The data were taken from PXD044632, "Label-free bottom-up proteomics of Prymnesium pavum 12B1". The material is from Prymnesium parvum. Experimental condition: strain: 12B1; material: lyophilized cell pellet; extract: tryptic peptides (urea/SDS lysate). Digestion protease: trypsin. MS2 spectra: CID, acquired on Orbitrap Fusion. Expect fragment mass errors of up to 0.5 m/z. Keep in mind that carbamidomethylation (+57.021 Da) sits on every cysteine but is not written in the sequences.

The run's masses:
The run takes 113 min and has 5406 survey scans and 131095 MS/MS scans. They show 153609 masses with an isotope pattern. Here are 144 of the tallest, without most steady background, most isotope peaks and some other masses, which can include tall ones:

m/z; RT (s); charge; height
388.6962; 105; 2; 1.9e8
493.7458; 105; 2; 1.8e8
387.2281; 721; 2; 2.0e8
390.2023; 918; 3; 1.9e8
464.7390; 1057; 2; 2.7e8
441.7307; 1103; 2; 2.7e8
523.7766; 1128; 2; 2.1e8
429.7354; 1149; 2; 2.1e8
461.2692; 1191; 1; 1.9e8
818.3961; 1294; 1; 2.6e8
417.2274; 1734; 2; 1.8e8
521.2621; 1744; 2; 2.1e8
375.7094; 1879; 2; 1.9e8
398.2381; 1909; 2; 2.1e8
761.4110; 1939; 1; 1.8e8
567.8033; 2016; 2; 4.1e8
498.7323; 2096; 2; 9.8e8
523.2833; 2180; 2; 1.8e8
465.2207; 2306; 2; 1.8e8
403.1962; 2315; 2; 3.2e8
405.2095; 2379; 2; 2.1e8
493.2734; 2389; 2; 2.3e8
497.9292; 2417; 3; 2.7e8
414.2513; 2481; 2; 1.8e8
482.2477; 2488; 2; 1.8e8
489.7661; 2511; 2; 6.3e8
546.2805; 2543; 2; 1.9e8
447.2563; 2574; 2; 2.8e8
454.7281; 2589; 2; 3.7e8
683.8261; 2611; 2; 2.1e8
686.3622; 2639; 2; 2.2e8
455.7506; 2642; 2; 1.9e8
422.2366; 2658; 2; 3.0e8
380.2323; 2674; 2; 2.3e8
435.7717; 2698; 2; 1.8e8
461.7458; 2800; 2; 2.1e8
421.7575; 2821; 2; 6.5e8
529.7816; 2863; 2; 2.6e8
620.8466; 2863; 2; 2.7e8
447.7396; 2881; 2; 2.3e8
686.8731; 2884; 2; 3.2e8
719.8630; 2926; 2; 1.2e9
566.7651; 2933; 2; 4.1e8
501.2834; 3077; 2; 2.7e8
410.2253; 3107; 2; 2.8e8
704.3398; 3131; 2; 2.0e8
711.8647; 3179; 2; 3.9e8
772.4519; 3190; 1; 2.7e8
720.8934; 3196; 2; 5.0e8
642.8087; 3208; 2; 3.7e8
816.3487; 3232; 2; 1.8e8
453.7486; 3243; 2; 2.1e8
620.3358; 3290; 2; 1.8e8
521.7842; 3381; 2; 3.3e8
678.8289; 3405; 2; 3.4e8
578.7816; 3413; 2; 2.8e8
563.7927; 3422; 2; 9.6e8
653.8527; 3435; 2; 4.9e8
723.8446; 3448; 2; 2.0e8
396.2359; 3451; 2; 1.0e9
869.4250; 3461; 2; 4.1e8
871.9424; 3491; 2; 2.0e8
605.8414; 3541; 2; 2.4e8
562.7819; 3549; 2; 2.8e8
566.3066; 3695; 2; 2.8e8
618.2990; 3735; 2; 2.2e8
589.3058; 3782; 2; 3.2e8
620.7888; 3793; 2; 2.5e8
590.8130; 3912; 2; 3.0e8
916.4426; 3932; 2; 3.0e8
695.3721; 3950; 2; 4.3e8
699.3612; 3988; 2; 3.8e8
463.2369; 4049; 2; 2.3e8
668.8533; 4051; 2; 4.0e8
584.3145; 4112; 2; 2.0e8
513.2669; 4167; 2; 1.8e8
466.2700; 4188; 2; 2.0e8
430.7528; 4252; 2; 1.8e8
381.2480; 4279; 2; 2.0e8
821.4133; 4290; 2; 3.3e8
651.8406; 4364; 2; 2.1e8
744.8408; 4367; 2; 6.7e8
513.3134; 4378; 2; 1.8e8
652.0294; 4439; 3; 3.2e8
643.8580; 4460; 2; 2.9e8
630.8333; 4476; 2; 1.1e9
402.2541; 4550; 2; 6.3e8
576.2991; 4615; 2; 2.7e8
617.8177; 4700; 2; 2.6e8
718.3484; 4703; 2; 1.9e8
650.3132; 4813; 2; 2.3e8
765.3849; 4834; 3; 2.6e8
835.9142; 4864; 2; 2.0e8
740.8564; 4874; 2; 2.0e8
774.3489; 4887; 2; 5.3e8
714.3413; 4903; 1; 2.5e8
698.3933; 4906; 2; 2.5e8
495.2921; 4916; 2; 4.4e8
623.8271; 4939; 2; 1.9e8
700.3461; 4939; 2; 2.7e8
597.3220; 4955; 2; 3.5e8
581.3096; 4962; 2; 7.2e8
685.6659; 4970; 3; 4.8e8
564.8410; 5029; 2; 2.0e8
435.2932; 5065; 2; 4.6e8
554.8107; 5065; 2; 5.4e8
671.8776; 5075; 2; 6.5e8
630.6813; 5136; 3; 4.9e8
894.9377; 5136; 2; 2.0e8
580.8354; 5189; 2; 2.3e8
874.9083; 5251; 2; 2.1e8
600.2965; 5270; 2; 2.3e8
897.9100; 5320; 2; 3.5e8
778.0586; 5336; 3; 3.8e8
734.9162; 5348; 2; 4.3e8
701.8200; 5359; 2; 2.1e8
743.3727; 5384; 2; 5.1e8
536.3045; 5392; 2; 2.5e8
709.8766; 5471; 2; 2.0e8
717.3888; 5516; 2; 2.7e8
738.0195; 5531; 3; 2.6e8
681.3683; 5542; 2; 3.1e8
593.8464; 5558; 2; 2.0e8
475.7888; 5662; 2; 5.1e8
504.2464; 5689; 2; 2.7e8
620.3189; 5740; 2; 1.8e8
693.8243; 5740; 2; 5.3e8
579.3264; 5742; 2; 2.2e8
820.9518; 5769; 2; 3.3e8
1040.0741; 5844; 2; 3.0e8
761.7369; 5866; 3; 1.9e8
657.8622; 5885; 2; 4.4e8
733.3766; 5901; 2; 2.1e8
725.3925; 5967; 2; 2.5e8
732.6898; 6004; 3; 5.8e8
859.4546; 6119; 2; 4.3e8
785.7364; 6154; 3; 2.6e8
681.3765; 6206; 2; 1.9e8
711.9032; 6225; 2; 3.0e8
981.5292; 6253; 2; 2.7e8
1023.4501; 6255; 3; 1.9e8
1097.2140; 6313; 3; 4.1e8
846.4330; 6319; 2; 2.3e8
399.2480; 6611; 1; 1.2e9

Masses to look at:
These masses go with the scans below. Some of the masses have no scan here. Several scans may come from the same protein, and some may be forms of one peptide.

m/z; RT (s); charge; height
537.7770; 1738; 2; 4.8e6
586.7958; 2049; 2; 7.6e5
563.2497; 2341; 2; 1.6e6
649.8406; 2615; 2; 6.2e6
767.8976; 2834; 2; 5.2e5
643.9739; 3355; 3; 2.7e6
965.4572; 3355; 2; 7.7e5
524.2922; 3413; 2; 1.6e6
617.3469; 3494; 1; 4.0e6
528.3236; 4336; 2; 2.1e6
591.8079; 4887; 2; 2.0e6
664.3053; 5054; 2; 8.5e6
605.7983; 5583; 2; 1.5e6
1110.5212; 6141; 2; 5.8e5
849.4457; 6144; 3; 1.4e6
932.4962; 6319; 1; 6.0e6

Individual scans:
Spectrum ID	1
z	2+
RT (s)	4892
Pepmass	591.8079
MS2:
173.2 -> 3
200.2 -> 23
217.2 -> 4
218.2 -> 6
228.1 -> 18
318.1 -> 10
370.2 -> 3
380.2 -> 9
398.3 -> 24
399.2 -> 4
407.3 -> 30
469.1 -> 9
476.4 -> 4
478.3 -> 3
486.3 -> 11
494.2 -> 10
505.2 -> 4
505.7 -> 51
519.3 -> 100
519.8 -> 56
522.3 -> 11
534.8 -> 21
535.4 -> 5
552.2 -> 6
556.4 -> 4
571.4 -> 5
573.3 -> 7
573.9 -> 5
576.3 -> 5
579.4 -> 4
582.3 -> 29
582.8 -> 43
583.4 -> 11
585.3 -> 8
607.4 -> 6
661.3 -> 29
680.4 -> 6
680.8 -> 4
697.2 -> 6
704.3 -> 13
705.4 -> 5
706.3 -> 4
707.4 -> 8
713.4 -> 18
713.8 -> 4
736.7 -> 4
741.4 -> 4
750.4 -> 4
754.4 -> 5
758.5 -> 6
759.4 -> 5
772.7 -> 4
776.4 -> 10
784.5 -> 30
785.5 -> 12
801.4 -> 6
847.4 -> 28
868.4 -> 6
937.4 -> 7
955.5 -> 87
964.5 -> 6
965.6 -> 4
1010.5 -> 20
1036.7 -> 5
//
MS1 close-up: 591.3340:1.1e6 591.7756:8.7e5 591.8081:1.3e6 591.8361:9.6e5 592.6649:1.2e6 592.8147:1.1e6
Peak labels: y3 +PYK = 407.3; y5 +SL = 607.4; y6 +F = 754.4; y7 +N = 868.4; y8 +S = 955.5; y8^2 = 478.3; y9^2 +I = 534.8; b2 +NI = 228.1; b5 +SNF = 576.3; b7 +SL = 776.4; y8-H2O = 937.4; b7-H2O = 758.5; a2 = 200.2; precursor-H2O^2 = 582.8
Rank 1: NISNFSLPYK
P(correct): 99%
Not ruled out: n/a

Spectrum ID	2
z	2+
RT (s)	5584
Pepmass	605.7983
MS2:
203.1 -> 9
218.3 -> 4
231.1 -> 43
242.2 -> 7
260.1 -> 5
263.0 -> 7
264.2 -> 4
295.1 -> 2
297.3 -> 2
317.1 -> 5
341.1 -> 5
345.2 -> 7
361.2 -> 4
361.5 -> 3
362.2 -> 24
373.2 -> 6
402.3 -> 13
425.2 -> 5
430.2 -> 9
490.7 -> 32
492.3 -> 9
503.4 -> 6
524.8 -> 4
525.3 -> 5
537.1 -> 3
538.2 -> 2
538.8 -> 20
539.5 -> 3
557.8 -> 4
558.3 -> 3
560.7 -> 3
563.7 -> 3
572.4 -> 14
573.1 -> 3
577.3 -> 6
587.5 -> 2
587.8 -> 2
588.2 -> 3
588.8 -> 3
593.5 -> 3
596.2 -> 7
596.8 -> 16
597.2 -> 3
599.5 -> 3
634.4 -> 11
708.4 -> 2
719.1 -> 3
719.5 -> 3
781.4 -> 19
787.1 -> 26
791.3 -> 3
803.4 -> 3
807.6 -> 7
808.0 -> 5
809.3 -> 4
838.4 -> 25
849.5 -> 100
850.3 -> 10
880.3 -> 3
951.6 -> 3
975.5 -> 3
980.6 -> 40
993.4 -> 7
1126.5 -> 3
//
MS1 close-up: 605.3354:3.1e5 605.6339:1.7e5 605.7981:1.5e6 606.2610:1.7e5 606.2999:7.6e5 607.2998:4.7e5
Peak labels: y3 +SVR = 361.2; y4 +M = 492.3; y7 +PFI = 849.5; y7^2 = 425.2; y8 +M = 980.6; y8^2 = 490.7; b2 +TE = 231.1; b3 +M = 362.2; b6 +PFI = 719.5; b5-H2O = 588.2; a2 = 203.1; precursor-H2O^2 = 596.8; y7+i = 850.3
Rank 1: TEMPFIMSVR
P(correct): 90%
Not ruled out: n/a

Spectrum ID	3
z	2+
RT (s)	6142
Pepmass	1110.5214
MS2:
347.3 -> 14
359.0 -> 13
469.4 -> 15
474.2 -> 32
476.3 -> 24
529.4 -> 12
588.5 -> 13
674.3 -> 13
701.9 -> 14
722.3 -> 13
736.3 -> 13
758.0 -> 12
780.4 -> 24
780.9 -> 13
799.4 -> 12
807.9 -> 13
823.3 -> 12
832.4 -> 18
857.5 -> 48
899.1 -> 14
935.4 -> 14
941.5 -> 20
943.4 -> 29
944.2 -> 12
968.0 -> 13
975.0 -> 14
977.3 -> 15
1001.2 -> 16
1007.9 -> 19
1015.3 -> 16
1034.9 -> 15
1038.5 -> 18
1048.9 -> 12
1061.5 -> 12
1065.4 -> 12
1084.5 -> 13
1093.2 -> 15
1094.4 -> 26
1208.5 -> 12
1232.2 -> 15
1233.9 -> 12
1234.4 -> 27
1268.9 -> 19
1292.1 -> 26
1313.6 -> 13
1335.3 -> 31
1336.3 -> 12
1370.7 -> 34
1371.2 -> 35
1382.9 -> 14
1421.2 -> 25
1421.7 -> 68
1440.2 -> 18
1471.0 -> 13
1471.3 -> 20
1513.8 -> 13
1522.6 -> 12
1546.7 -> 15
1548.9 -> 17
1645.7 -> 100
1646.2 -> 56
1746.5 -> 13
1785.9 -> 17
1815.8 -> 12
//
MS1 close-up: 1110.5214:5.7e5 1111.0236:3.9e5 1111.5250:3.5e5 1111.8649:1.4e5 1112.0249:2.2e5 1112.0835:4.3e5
Peak labels: y4 = 474.2; y6 +SL = 674.3; y15 = 1548.9; y16 +P = 1645.7; b4 = 476.3; b15 = 1546.7; y9-H2O = 941.5
Rank 1: SCEVVPACLSSADGLSLPMAR
P(correct): 50%
Not ruled out: n/a

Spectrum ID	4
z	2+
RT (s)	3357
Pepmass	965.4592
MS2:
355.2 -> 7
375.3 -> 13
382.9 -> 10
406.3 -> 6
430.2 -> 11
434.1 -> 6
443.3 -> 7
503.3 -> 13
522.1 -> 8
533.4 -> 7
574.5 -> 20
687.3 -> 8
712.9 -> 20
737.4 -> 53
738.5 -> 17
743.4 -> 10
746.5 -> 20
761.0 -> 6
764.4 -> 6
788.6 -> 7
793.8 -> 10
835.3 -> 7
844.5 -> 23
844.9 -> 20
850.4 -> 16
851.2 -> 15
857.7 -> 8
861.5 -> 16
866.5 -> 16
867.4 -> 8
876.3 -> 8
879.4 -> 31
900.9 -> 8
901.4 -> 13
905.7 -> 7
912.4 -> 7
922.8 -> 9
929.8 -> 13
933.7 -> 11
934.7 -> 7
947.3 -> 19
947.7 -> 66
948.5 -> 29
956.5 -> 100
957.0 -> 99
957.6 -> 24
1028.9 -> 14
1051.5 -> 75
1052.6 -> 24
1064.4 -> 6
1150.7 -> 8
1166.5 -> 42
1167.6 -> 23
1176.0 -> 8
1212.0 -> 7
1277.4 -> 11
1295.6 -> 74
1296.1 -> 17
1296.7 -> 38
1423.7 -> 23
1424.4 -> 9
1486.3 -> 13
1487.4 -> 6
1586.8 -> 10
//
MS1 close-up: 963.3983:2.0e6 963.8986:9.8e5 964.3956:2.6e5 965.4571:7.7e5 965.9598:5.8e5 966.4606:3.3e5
Peak labels: y3 +VTR = 375.3; y4 +Q = 503.3; y5 +A = 574.5; y6 +Y = 737.4; y7 +E = 866.5; y9 +GQ = 1051.5; y10 +D = 1166.5; y11 +E = 1295.6; y12 +K = 1423.7; y13 +Y = 1586.8; y13^2 = 793.8; y14^2 +T = 844.5; y15^2 +L = 901.4; b6 = 764.4; b7 +D = 879.4; b9 +GQ = 1064.4; b7-H2O = 861.5; precursor-H2O^2 = 956.5; y6+i = 738.5; y7+i = 867.4; y9+i = 1052.6; y10+i = 1167.6
Rank 1: ELTYKEDGQEYAQVTR
P(correct): 99%
Not ruled out: n/a

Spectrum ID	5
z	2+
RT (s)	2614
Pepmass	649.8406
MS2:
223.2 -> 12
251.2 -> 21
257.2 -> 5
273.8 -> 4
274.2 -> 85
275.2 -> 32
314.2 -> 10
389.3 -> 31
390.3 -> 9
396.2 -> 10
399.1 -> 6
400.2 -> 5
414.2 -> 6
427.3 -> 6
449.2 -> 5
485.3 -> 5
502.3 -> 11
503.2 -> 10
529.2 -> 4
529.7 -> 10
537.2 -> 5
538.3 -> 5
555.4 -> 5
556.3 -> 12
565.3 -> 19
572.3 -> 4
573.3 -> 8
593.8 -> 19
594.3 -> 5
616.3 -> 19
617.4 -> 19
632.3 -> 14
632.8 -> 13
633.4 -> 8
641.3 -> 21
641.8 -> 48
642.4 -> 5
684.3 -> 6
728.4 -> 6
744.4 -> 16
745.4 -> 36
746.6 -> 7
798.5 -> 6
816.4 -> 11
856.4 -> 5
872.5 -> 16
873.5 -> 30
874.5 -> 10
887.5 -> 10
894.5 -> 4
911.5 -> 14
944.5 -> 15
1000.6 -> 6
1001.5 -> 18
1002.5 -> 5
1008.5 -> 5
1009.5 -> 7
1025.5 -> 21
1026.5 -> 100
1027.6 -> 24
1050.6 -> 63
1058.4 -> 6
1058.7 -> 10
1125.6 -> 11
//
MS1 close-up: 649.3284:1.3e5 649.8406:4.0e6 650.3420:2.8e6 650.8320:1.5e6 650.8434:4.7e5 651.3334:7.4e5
Peak labels: y2 +VR = 274.2; y3 +D = 389.3; y4 +L = 502.3; y5 +N = 616.3; y6 +Q = 744.4; y7 +Q = 872.5; y9 +GA = 1000.6; y10^2 +G = 529.2; y11^2 +A = 565.3; y12^2 +G = 593.8; b6 = 427.3; b7 +Q = 555.4; b11 = 1025.5; y2-NH3 = 257.2; y4-NH3 = 485.3; b7-NH3 = 538.3; b11-NH3 = 1008.5; y3+i = 390.3
Rank 1: IGAGGAQQNLDVR
P(correct): 99%
Not ruled out: n/a

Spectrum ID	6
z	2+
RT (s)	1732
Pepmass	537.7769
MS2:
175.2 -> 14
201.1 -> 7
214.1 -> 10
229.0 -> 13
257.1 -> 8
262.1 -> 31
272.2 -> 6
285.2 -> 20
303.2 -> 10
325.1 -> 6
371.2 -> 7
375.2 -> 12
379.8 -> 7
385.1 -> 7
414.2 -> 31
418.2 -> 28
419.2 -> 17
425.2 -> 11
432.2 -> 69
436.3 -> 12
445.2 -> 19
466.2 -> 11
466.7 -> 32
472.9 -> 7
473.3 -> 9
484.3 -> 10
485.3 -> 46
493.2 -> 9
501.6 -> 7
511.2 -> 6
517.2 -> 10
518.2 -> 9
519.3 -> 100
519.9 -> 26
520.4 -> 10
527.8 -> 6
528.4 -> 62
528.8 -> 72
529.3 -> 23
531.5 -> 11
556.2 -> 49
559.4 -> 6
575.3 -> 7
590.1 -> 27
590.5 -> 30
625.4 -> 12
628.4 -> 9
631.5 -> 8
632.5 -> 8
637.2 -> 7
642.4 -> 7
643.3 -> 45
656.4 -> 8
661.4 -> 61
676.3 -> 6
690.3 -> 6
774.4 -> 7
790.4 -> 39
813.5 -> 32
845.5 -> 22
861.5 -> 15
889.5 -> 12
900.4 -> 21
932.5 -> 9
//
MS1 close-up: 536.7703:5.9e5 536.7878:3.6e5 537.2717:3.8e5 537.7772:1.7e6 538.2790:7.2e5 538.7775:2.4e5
Peak labels: y1 +R = 175.2; y2 +S = 262.1; y3 +L = 375.2; y4 +G = 432.2; y5 +S = 519.3; y6 +A = 590.5; y7 +A = 661.4; y8 +E = 790.4; y9 +A = 861.5; y10 +A = 932.5; y10^2 = 466.7; b3 +AAA = 214.1; b4 +A = 285.2; b5 +E = 414.2; b6 +A = 485.3; b7 +A = 556.2; b8 +S = 643.3; b10 +GL = 813.5; b11 +S = 900.4; b8-H2O = 625.4; a4 = 257.1; precursor-H2O^2 = 528.8
Rank 1: AAAAEAASGLSR
P(correct): 99%
Not ruled out: n/a

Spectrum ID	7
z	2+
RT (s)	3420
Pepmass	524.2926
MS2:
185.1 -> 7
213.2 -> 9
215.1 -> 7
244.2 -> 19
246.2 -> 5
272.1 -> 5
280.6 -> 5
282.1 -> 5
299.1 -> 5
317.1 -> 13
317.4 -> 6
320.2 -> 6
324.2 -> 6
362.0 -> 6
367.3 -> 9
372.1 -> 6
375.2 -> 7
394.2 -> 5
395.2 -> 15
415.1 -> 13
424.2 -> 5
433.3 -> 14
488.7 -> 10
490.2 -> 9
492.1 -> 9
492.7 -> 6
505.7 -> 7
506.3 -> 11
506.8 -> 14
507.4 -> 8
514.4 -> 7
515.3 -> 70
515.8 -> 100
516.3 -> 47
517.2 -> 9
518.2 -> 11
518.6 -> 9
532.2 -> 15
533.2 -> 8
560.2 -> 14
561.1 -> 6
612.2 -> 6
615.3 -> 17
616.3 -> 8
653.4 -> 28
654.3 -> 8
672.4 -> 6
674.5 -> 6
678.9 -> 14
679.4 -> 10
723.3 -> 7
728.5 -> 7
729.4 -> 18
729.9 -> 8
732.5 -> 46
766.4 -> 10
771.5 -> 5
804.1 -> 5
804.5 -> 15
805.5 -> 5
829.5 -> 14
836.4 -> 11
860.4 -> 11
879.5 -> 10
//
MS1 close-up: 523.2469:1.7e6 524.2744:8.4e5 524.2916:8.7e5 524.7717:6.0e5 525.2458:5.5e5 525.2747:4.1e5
Peak labels: y2 +PK = 244.2; y3 +Q = 372.1; y5 +GS = 516.3; y6 +V = 615.3; y7 +L = 728.5; y8 +T = 829.5; y9^2 +F = 488.7; b3 +AFT = 320.2; b4 +L = 433.3; b5 +V = 532.2; b8 +GSQ = 804.5; b5-H2O = 514.4; precursor-H2O^2 = 515.8; y5+i = 517.2; y6+i = 616.3; b8+i = 805.5
Rank 1: AFTLVGSQPK
P(correct): 99%
Not ruled out: n/a

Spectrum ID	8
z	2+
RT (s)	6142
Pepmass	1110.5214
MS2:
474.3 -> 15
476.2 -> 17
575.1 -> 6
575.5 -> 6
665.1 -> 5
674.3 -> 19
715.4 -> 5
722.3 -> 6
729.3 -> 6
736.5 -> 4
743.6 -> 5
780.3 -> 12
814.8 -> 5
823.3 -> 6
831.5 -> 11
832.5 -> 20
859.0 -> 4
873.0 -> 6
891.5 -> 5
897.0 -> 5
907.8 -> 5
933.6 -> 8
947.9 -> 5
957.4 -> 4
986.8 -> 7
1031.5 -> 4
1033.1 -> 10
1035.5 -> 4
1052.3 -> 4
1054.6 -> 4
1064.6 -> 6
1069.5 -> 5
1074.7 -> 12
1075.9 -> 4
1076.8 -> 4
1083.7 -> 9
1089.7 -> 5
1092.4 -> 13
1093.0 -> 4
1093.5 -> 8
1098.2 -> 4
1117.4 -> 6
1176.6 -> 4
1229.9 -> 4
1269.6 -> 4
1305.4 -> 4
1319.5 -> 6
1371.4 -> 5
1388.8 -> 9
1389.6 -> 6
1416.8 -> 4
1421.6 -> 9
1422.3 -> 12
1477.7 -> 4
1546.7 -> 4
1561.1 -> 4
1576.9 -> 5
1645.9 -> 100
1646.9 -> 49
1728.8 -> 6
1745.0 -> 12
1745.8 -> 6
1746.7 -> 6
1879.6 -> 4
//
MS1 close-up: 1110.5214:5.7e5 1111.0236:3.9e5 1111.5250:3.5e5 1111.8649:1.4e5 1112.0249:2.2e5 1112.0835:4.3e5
Peak labels: y4 = 474.3; y6 +SL = 674.3; y14 = 1477.7; y16 +PA = 1645.9; y17 +V = 1745.0; y17^2 = 873.0; b4 = 476.2; b5 +V = 575.1; b15 = 1546.7; b17-H2O = 1728.8; a7 = 715.4; y16+i = 1646.9
Rank 1: SCEVVPACLSSADGLSLPMAR
P(correct): 90%
Not ruled out: n/a

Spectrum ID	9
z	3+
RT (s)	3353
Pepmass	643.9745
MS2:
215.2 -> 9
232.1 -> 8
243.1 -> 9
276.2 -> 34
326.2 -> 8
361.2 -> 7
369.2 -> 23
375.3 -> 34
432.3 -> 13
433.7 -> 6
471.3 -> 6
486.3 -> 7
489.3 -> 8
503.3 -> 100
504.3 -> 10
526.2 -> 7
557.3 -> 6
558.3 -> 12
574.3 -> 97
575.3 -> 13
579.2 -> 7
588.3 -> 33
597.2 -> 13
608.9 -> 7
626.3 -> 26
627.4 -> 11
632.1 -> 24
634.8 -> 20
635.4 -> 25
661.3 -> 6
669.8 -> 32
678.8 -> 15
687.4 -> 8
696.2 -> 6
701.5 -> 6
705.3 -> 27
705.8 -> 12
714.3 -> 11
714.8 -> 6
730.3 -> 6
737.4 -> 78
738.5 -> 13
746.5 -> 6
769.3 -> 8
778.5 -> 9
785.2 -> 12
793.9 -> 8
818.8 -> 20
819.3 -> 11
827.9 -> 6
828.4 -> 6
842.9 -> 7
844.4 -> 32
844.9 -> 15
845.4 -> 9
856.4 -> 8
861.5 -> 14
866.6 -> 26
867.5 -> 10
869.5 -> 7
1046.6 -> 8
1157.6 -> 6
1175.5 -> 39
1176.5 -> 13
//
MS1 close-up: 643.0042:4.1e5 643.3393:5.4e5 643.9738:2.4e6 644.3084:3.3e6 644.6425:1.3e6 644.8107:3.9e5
Same neutral mass as scan 4, in a different charge state and at about the same time. Shared peaks include scan 4's y3, y4, y5, y6, y7, y13^2 and y14^2.
Peak labels: y2 +TR = 276.2; y3 +V = 375.3; y4 +Q = 503.3; y5 +A = 574.3; y6 +Y = 737.4; y6^2 = 369.2; y7 +E = 866.6; y7^2 = 433.7; y9^2 +GQ = 526.2; y13^2 = 793.9; y14^2 +T = 844.4; b2 +EL = 243.1; b5 +TYK = 635.4; b10^2 = 597.2; b11^2 +Y = 678.8; b12^2 +A = 714.3; b13^2 +Q = 778.5; b14^2 +V = 827.9; y4-NH3 = 486.3; b3-H2O = 326.2; b6-H2O = 746.5; b7-H2O = 861.5; b10-H2O = 1175.5; b10-H2O^2 = 588.3; b11-H2O^2 = 669.8; b13-H2O^2 = 769.3; b15-H2O^2 = 869.5; a2 = 215.2; b12-NH3^2 or b12-H2O^2 = 705.8; y4+i = 504.3; y5+i = 575.3; y6+i = 738.5; y7+i = 867.5; b10-H2O+i = 1176.5
Rank 1: ELTYKEDGQEYAQVTR
P(correct): 99%
Not ruled out: n/a

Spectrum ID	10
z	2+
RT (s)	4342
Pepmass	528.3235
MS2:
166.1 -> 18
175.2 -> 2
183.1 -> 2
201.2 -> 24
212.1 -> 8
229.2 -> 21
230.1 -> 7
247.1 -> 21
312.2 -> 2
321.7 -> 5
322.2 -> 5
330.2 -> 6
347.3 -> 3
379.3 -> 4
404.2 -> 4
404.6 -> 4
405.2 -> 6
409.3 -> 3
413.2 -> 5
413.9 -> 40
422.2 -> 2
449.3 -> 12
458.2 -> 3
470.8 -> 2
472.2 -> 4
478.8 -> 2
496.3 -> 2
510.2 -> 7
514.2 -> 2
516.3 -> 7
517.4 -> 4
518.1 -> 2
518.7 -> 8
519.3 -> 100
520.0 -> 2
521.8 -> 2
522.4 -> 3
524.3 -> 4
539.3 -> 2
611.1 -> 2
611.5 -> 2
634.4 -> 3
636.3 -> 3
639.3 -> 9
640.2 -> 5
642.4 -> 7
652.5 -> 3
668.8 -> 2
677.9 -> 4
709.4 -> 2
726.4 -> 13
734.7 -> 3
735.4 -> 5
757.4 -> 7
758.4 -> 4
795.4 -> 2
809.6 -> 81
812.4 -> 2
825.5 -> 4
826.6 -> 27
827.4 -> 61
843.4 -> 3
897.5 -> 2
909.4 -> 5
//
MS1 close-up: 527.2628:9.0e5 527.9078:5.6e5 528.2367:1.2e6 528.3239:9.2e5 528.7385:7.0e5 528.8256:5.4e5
Peak labels: y3 +SIK = 347.3; y4 +G = 404.2; y8 = 826.6; y8^2 = 413.9; y9 +A = 897.5; y9^2 = 449.3; b6 = 539.3; b7 +L = 652.5; b8 +G = 709.4; b10 +SI = 909.4; y3-NH3 = 330.2; y8-NH3 = 809.6; b3-H2O = 212.1; b5-H2O = 422.2; b7-H2O = 634.4; precursor-H2O^2 = 519.3
Rank 1: ASAPLVLGSIK
P(correct): 99%
Not ruled out: n/a

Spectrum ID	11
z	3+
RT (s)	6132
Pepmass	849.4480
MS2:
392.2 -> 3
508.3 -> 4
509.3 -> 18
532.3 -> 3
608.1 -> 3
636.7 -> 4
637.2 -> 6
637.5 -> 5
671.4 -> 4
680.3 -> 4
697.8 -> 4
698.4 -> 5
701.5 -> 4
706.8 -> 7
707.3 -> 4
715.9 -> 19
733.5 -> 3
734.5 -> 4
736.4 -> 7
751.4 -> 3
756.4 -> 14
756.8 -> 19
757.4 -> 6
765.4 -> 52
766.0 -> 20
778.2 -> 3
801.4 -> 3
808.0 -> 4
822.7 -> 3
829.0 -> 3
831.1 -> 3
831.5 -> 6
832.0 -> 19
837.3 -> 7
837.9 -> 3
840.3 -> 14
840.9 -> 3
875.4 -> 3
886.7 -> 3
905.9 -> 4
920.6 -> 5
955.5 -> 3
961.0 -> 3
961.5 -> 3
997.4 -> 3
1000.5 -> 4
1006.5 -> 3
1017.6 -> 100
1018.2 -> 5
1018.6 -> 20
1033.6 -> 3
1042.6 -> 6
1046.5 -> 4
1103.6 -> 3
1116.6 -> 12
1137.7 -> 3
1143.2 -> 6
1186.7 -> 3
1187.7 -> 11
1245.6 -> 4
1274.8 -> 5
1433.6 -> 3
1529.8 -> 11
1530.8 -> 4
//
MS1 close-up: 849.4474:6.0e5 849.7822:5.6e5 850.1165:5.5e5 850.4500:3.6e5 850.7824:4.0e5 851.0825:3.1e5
Peak labels: y4 = 508.3; y6 +VE = 736.4; y8 +AL = 920.6; y9 +P = 1017.6; y9^2 = 509.3; y10 +V = 1116.6; y11 +A = 1187.7; y12 +S = 1274.8; b7 = 801.4; b14^2 = 715.9; b15 +V = 1529.8; b15^2 = 765.4; b19^2 = 955.5; b23^2 = 1186.7; y7-H2O = 831.5; b15-H2O^2 = 756.4; b17-H2O^2 = 840.3; b15+i = 1530.8
Rank 1: AVRPYDVAQGNTSAVPALVEAYVR
P(correct): 99%
Not ruled out: n/a

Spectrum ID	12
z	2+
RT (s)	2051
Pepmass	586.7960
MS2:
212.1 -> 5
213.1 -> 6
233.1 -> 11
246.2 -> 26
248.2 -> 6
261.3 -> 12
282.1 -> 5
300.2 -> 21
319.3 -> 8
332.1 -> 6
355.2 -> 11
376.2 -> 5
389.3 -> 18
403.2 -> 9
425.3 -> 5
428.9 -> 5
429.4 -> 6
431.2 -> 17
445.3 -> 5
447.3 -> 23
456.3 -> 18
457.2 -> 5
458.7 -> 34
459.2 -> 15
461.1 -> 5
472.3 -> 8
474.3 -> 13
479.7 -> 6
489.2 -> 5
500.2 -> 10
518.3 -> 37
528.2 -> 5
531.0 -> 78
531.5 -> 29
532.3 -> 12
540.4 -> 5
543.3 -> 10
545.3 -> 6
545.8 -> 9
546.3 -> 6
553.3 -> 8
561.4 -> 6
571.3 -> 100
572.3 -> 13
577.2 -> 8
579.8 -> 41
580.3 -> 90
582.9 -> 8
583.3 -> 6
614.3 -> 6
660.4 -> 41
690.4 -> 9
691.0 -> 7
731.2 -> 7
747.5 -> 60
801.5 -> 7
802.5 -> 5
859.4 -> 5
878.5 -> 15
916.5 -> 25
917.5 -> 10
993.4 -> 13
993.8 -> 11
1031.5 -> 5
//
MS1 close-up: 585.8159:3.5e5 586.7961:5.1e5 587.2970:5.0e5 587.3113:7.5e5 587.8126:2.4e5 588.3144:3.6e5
Peak labels: y3 +VER = 403.2; y4 +A = 474.3; y5 +A = 545.3; y6 +D = 660.4; y9^2 +GEA = 459.2; y4-H2O = 456.3; y5-NH3 = 528.2
Rank 1: AALGEADAAVER
P(correct): 85%
Not ruled out: [-17.0265]-QTSAEAAKAANK 10%
The evidence is split between these peptides.

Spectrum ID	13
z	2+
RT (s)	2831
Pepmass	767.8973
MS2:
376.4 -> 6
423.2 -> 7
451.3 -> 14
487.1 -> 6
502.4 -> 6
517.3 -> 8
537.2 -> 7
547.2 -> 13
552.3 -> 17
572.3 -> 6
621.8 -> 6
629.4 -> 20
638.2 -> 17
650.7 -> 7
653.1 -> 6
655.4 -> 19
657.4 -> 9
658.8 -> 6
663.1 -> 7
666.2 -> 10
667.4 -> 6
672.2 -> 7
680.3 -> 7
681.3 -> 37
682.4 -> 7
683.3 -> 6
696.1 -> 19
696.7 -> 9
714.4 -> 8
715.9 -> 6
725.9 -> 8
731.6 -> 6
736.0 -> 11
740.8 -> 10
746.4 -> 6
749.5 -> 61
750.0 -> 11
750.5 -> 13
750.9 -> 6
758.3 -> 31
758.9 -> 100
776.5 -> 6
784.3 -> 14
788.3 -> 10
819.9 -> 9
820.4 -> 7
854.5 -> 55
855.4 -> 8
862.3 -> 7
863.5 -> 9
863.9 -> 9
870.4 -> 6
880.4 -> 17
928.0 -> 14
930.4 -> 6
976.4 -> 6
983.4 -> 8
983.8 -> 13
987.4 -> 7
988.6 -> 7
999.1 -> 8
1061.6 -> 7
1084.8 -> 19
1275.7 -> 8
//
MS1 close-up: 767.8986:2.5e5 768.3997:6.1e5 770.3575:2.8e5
Peak labels: y6 = 572.3; y7 +G = 629.4; y10 +PGA = 854.5; b5 = 451.3; b6 +T = 552.3; b7 +E = 681.3; b15 = 1275.7; a5 = 423.2; precursor-H2O^2 = 758.9; y10+i = 855.4
Rank 1: ANAGHTEPGAGLAGALK
P(correct): 90%
Not ruled out: n/a

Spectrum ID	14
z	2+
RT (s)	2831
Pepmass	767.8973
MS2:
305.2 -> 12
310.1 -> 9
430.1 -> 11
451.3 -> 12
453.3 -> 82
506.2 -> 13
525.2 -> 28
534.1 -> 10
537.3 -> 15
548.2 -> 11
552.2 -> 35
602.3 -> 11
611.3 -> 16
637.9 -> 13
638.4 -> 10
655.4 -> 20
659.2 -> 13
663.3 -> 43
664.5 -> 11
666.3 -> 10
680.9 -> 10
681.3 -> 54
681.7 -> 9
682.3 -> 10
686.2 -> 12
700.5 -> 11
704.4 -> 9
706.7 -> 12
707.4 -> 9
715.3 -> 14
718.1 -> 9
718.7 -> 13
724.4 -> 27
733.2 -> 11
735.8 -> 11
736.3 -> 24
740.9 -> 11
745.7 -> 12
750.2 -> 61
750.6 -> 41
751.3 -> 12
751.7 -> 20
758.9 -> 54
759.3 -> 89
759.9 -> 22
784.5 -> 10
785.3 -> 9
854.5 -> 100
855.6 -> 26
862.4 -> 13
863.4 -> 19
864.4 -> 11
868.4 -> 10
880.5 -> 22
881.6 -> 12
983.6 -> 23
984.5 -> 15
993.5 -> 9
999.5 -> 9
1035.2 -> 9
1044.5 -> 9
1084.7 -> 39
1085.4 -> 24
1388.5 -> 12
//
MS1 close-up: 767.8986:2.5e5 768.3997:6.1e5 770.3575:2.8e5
Same precursor as scan 13 and at about the same time. The peaks in common include scan 13's b5, b6, b7 and y10.
Peak labels: y8 = 700.5; y10 +PG = 854.5; y11 +E = 983.6; y12 +T = 1084.7; b5 = 451.3; b6 +T = 552.2; b7 +E = 681.3; b7-H2O = 663.3; y13^2 or y7-H2O = 611.3; precursor-H2O^2 = 759.3; y10+i = 855.6; y11+i = 984.5
Rank 1: ANAGHTEPGAGLAGALK
P(correct): 99%
Not ruled out: n/a

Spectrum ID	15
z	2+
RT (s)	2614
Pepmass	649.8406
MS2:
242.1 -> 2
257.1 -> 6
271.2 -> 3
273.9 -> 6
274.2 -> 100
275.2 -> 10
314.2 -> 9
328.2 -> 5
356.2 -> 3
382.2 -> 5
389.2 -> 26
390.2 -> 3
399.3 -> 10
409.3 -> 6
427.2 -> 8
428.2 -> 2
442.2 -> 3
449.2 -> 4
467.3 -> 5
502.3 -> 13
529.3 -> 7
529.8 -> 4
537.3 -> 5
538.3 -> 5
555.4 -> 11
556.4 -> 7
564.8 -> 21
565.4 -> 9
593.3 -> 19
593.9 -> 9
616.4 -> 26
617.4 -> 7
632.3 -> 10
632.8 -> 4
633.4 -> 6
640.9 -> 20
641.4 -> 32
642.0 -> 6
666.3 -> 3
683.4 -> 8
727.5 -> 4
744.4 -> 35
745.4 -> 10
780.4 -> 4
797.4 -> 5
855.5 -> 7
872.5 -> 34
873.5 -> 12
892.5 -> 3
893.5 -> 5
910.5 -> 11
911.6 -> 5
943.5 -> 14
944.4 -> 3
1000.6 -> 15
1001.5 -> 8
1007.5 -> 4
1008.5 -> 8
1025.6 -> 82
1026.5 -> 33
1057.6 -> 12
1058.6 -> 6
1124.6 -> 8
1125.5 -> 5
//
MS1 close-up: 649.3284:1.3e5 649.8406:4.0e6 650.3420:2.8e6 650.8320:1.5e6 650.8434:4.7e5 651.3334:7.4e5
Same precursor as scan 5 and at about the same time. The peaks in common include scan 5's y4, y5, y6, y7, y9, y10^2, y11^2 and y12^2.
Peak labels: y2 +VR = 274.2; y3 +D = 389.2; y4 +L = 502.3; y5 +N = 616.4; y6 +Q = 744.4; y7 +Q = 872.5; y8 +A = 943.5; y9 +G = 1000.6; y10 +G = 1057.6; y10^2 = 529.3; y11^2 +A = 564.8; y12^2 +G = 593.3; b3 +IGA = 242.1; b5 +GG = 356.2; b6 +A = 427.2; b7 +Q = 555.4; b8 +Q = 683.4; b9 +N = 797.4; b10 +L = 910.5; b11 +D = 1025.6; b12 +V = 1124.6; y2-NH3 = 257.1; y6-NH3 = 727.5; y7-NH3 = 855.5; b6-H2O = 409.3; b7-H2O = 537.3; b7-NH3 = 538.3; b8-NH3 = 666.3; b9-NH3 = 780.4; b10-H2O = 892.5; b10-NH3 = 893.5; b11-H2O = 1007.5; b11-NH3 = 1008.5; a4 = 271.2; a5 = 328.2; a6 = 399.3; precursor-H2O^2 = 640.9; y3+i = 390.2; b6+i = 428.2; y5+i = 617.4; y6+i = 745.4; y7+i = 873.5; b10+i = 911.6; y8+i = 944.4; y9+i = 1001.5; b11+i = 1026.5; y10+i = 1058.6; b12+i = 1125.5
Rank 1: IGAGGAQQNLDVR
P(correct): 99%
Not ruled out: n/a

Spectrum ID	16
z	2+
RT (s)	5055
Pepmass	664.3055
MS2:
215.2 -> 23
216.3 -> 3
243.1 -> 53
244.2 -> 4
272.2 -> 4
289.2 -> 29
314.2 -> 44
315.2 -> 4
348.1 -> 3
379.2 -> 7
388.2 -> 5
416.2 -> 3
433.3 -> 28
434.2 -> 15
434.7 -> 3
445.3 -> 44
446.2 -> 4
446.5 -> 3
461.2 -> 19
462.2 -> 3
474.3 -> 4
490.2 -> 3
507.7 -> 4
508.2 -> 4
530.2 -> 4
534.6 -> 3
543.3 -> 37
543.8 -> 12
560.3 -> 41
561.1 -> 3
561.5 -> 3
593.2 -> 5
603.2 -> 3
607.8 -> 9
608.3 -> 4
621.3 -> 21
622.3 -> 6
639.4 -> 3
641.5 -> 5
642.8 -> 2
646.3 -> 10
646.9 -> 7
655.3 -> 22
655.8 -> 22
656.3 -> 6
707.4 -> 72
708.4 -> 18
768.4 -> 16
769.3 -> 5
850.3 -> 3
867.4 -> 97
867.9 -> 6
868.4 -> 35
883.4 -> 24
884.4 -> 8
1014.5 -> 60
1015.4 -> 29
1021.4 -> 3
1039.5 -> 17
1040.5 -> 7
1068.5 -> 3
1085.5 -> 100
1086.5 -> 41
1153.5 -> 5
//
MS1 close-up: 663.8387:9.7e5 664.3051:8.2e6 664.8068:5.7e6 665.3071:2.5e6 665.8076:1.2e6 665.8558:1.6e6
Peak labels: y2 +NR = 289.2; y3 +V = 388.2; y4 +G = 445.3; y5 +D = 560.3; y6 +F = 707.4; y7 +C = 867.4; y8 +F = 1014.5; y8^2 = 507.7; y9 +A = 1085.5; y9^2 = 543.3; y10^2 +E = 607.8; b2 +LE = 243.1; b3 +A = 314.2; b4 +F = 461.2; b5 +C = 621.3; b6 +F = 768.4; b7 +D = 883.4; b9 +GV = 1039.5; b10 +N = 1153.5; y2-NH3 = 272.2; y9-NH3 = 1068.5; b5-H2O = 603.2; b9-H2O = 1021.4; a2 = 215.2; a4 = 433.3; precursor-H2O^2 = 655.3; y4+i = 446.2; b4+i = 462.2; y5+i = 561.1; b5+i = 622.3; y6+i = 708.4; b6+i = 769.3; b7+i = 884.4; y8+i = 1015.4; b9+i = 1040.5; y9+i = 1086.5
Rank 1: LEAFCFDGVNR
P(correct): 99%
Not ruled out: n/a

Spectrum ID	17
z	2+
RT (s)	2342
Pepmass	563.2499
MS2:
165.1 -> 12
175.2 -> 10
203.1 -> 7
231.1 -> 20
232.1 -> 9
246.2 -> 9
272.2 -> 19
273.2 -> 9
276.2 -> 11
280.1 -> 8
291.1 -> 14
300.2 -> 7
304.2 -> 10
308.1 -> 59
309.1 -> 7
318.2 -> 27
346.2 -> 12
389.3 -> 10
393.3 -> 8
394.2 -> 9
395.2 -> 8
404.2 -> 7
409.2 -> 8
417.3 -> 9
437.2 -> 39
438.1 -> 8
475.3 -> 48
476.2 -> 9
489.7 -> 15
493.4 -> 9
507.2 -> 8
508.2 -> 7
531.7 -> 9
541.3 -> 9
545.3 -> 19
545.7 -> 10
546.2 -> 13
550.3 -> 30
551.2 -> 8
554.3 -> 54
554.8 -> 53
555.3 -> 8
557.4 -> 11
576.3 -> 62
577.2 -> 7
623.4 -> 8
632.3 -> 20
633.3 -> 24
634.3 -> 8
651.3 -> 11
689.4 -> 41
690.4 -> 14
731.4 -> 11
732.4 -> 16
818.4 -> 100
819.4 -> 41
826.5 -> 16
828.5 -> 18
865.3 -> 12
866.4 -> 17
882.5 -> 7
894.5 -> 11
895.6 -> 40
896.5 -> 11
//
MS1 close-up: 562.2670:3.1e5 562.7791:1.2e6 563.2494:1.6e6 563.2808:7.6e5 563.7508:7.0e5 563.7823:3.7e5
Peak labels: y1 +R = 175.2; y2 +E = 304.2; y4 +GN = 475.3; y5 +T = 576.3; y6 +L = 689.4; y7 +E = 818.4; b2 +FC = 308.1; b3 +E = 437.2; b4 +L = 550.3; b5 +T = 651.3; b5-H2O = 633.3; a2 = 280.1; a3 = 409.2; a5 = 623.4; precursor-H2O^2 = 554.3; b3+i = 438.1; y4+i = 476.2; b4+i = 551.2; y5+i = 577.2; y6+i = 690.4; y7+i = 819.4
Rank 1: FCELTGNER
P(correct): 99%
Not ruled out: n/a

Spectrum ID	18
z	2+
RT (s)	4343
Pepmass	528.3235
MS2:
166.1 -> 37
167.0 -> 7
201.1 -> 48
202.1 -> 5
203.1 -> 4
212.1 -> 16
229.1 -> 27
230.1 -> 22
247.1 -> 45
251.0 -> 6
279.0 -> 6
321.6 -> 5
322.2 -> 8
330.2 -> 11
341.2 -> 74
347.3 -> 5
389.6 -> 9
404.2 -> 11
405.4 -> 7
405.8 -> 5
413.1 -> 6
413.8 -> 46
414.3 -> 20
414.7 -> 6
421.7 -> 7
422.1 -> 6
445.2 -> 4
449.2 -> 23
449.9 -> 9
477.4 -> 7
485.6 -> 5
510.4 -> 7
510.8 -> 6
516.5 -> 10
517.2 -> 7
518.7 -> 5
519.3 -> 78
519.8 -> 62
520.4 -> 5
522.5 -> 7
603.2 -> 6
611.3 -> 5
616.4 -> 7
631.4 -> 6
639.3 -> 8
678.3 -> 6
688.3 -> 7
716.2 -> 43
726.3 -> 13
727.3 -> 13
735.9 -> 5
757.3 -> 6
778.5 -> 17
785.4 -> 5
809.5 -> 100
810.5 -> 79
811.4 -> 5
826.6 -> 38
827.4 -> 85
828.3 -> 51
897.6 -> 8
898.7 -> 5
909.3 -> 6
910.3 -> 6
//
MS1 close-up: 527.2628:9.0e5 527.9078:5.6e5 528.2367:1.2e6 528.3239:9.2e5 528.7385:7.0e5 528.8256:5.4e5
The same precursor as scan 10 and at about the same time. Recurring here: scan 10's y3, y4, y8, y8^2, y9 and y9^2.
Peak labels: y3 +SIK = 347.3; y4 +G = 404.2; y5 +L = 517.2; y6 +V = 616.4; y8 +PL = 826.6; y8^2 = 413.8; y9 +A = 897.6; y9^2 = 449.2; y3-NH3 = 330.2; b3-H2O = 212.1; b5-H2O = 422.1; b9-H2O = 778.5; precursor-H2O^2 = 519.3; y9+i = 898.7
Rank 1: ASAPLVLGSIK
P(correct): 99%
Not ruled out: n/a

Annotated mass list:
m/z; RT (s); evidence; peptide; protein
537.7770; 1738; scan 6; AAAAEAASGLSR; PKZILLA-2
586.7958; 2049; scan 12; AALGEADAAVER; -
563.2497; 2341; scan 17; FCELTGNER; PKZILLA-2
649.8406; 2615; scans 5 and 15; IGAGGAQQNLDVR; PKZILLA-2
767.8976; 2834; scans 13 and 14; ANAGHTEPGAGLAGALK; PKZILLA-2
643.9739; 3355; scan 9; ELTYKEDGQEYAQVTR; Eukaryotic translation initiation factor 4C (A0AB34IIQ7)
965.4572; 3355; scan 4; ELTYKEDGQEYAQVTR; Eukaryotic translation initiation factor 4C (A0AB34IIQ7)
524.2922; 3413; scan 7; AFTLVGSQPK; PKZILLA-2
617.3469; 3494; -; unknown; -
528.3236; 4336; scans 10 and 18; ASAPLVLGSIK; PKZILLA-2
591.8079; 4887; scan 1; NISNFSLPYK; PKZILLA-2
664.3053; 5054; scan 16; LEAFCFDGVNR; Eukaryotic translation initiation factor 4C (A0AB34IIQ7)
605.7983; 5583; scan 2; TEMPFIMSVR; PKZILLA-2
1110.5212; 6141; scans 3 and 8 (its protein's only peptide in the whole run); SCEVVPACLSSADGLSLPMAR; Methyltransferase FkbM domain-containing protein (A0AB34IQX2) (rests on one peptide)
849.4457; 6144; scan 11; AVRPYDVAQGNTSAVPALVEAYVR; PKZILLA-2
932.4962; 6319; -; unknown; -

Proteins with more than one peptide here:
- Scans 1, 2, 5, 6, 7, 10, 11, 13, 14, 15, 17 and 18: 9 peptides of PKZILLA-2 giant polyketide synthase (PKZILLA-2, A0AB34JL72). These scans cover residues 17721-17730, 18851-18860, 18932-18940, 19076-19088, 19304-19327, 19772-19781, 23129-23140 and 23629-23656 of its 30685 residues.
- Scans 4, 9 and 16: 2 peptides of Eukaryotic translation initiation factor 4C (AB1Y20_012736, A0AB34IIQ7). These scans cover residues 25-40 and 47-57 of its 147 residues.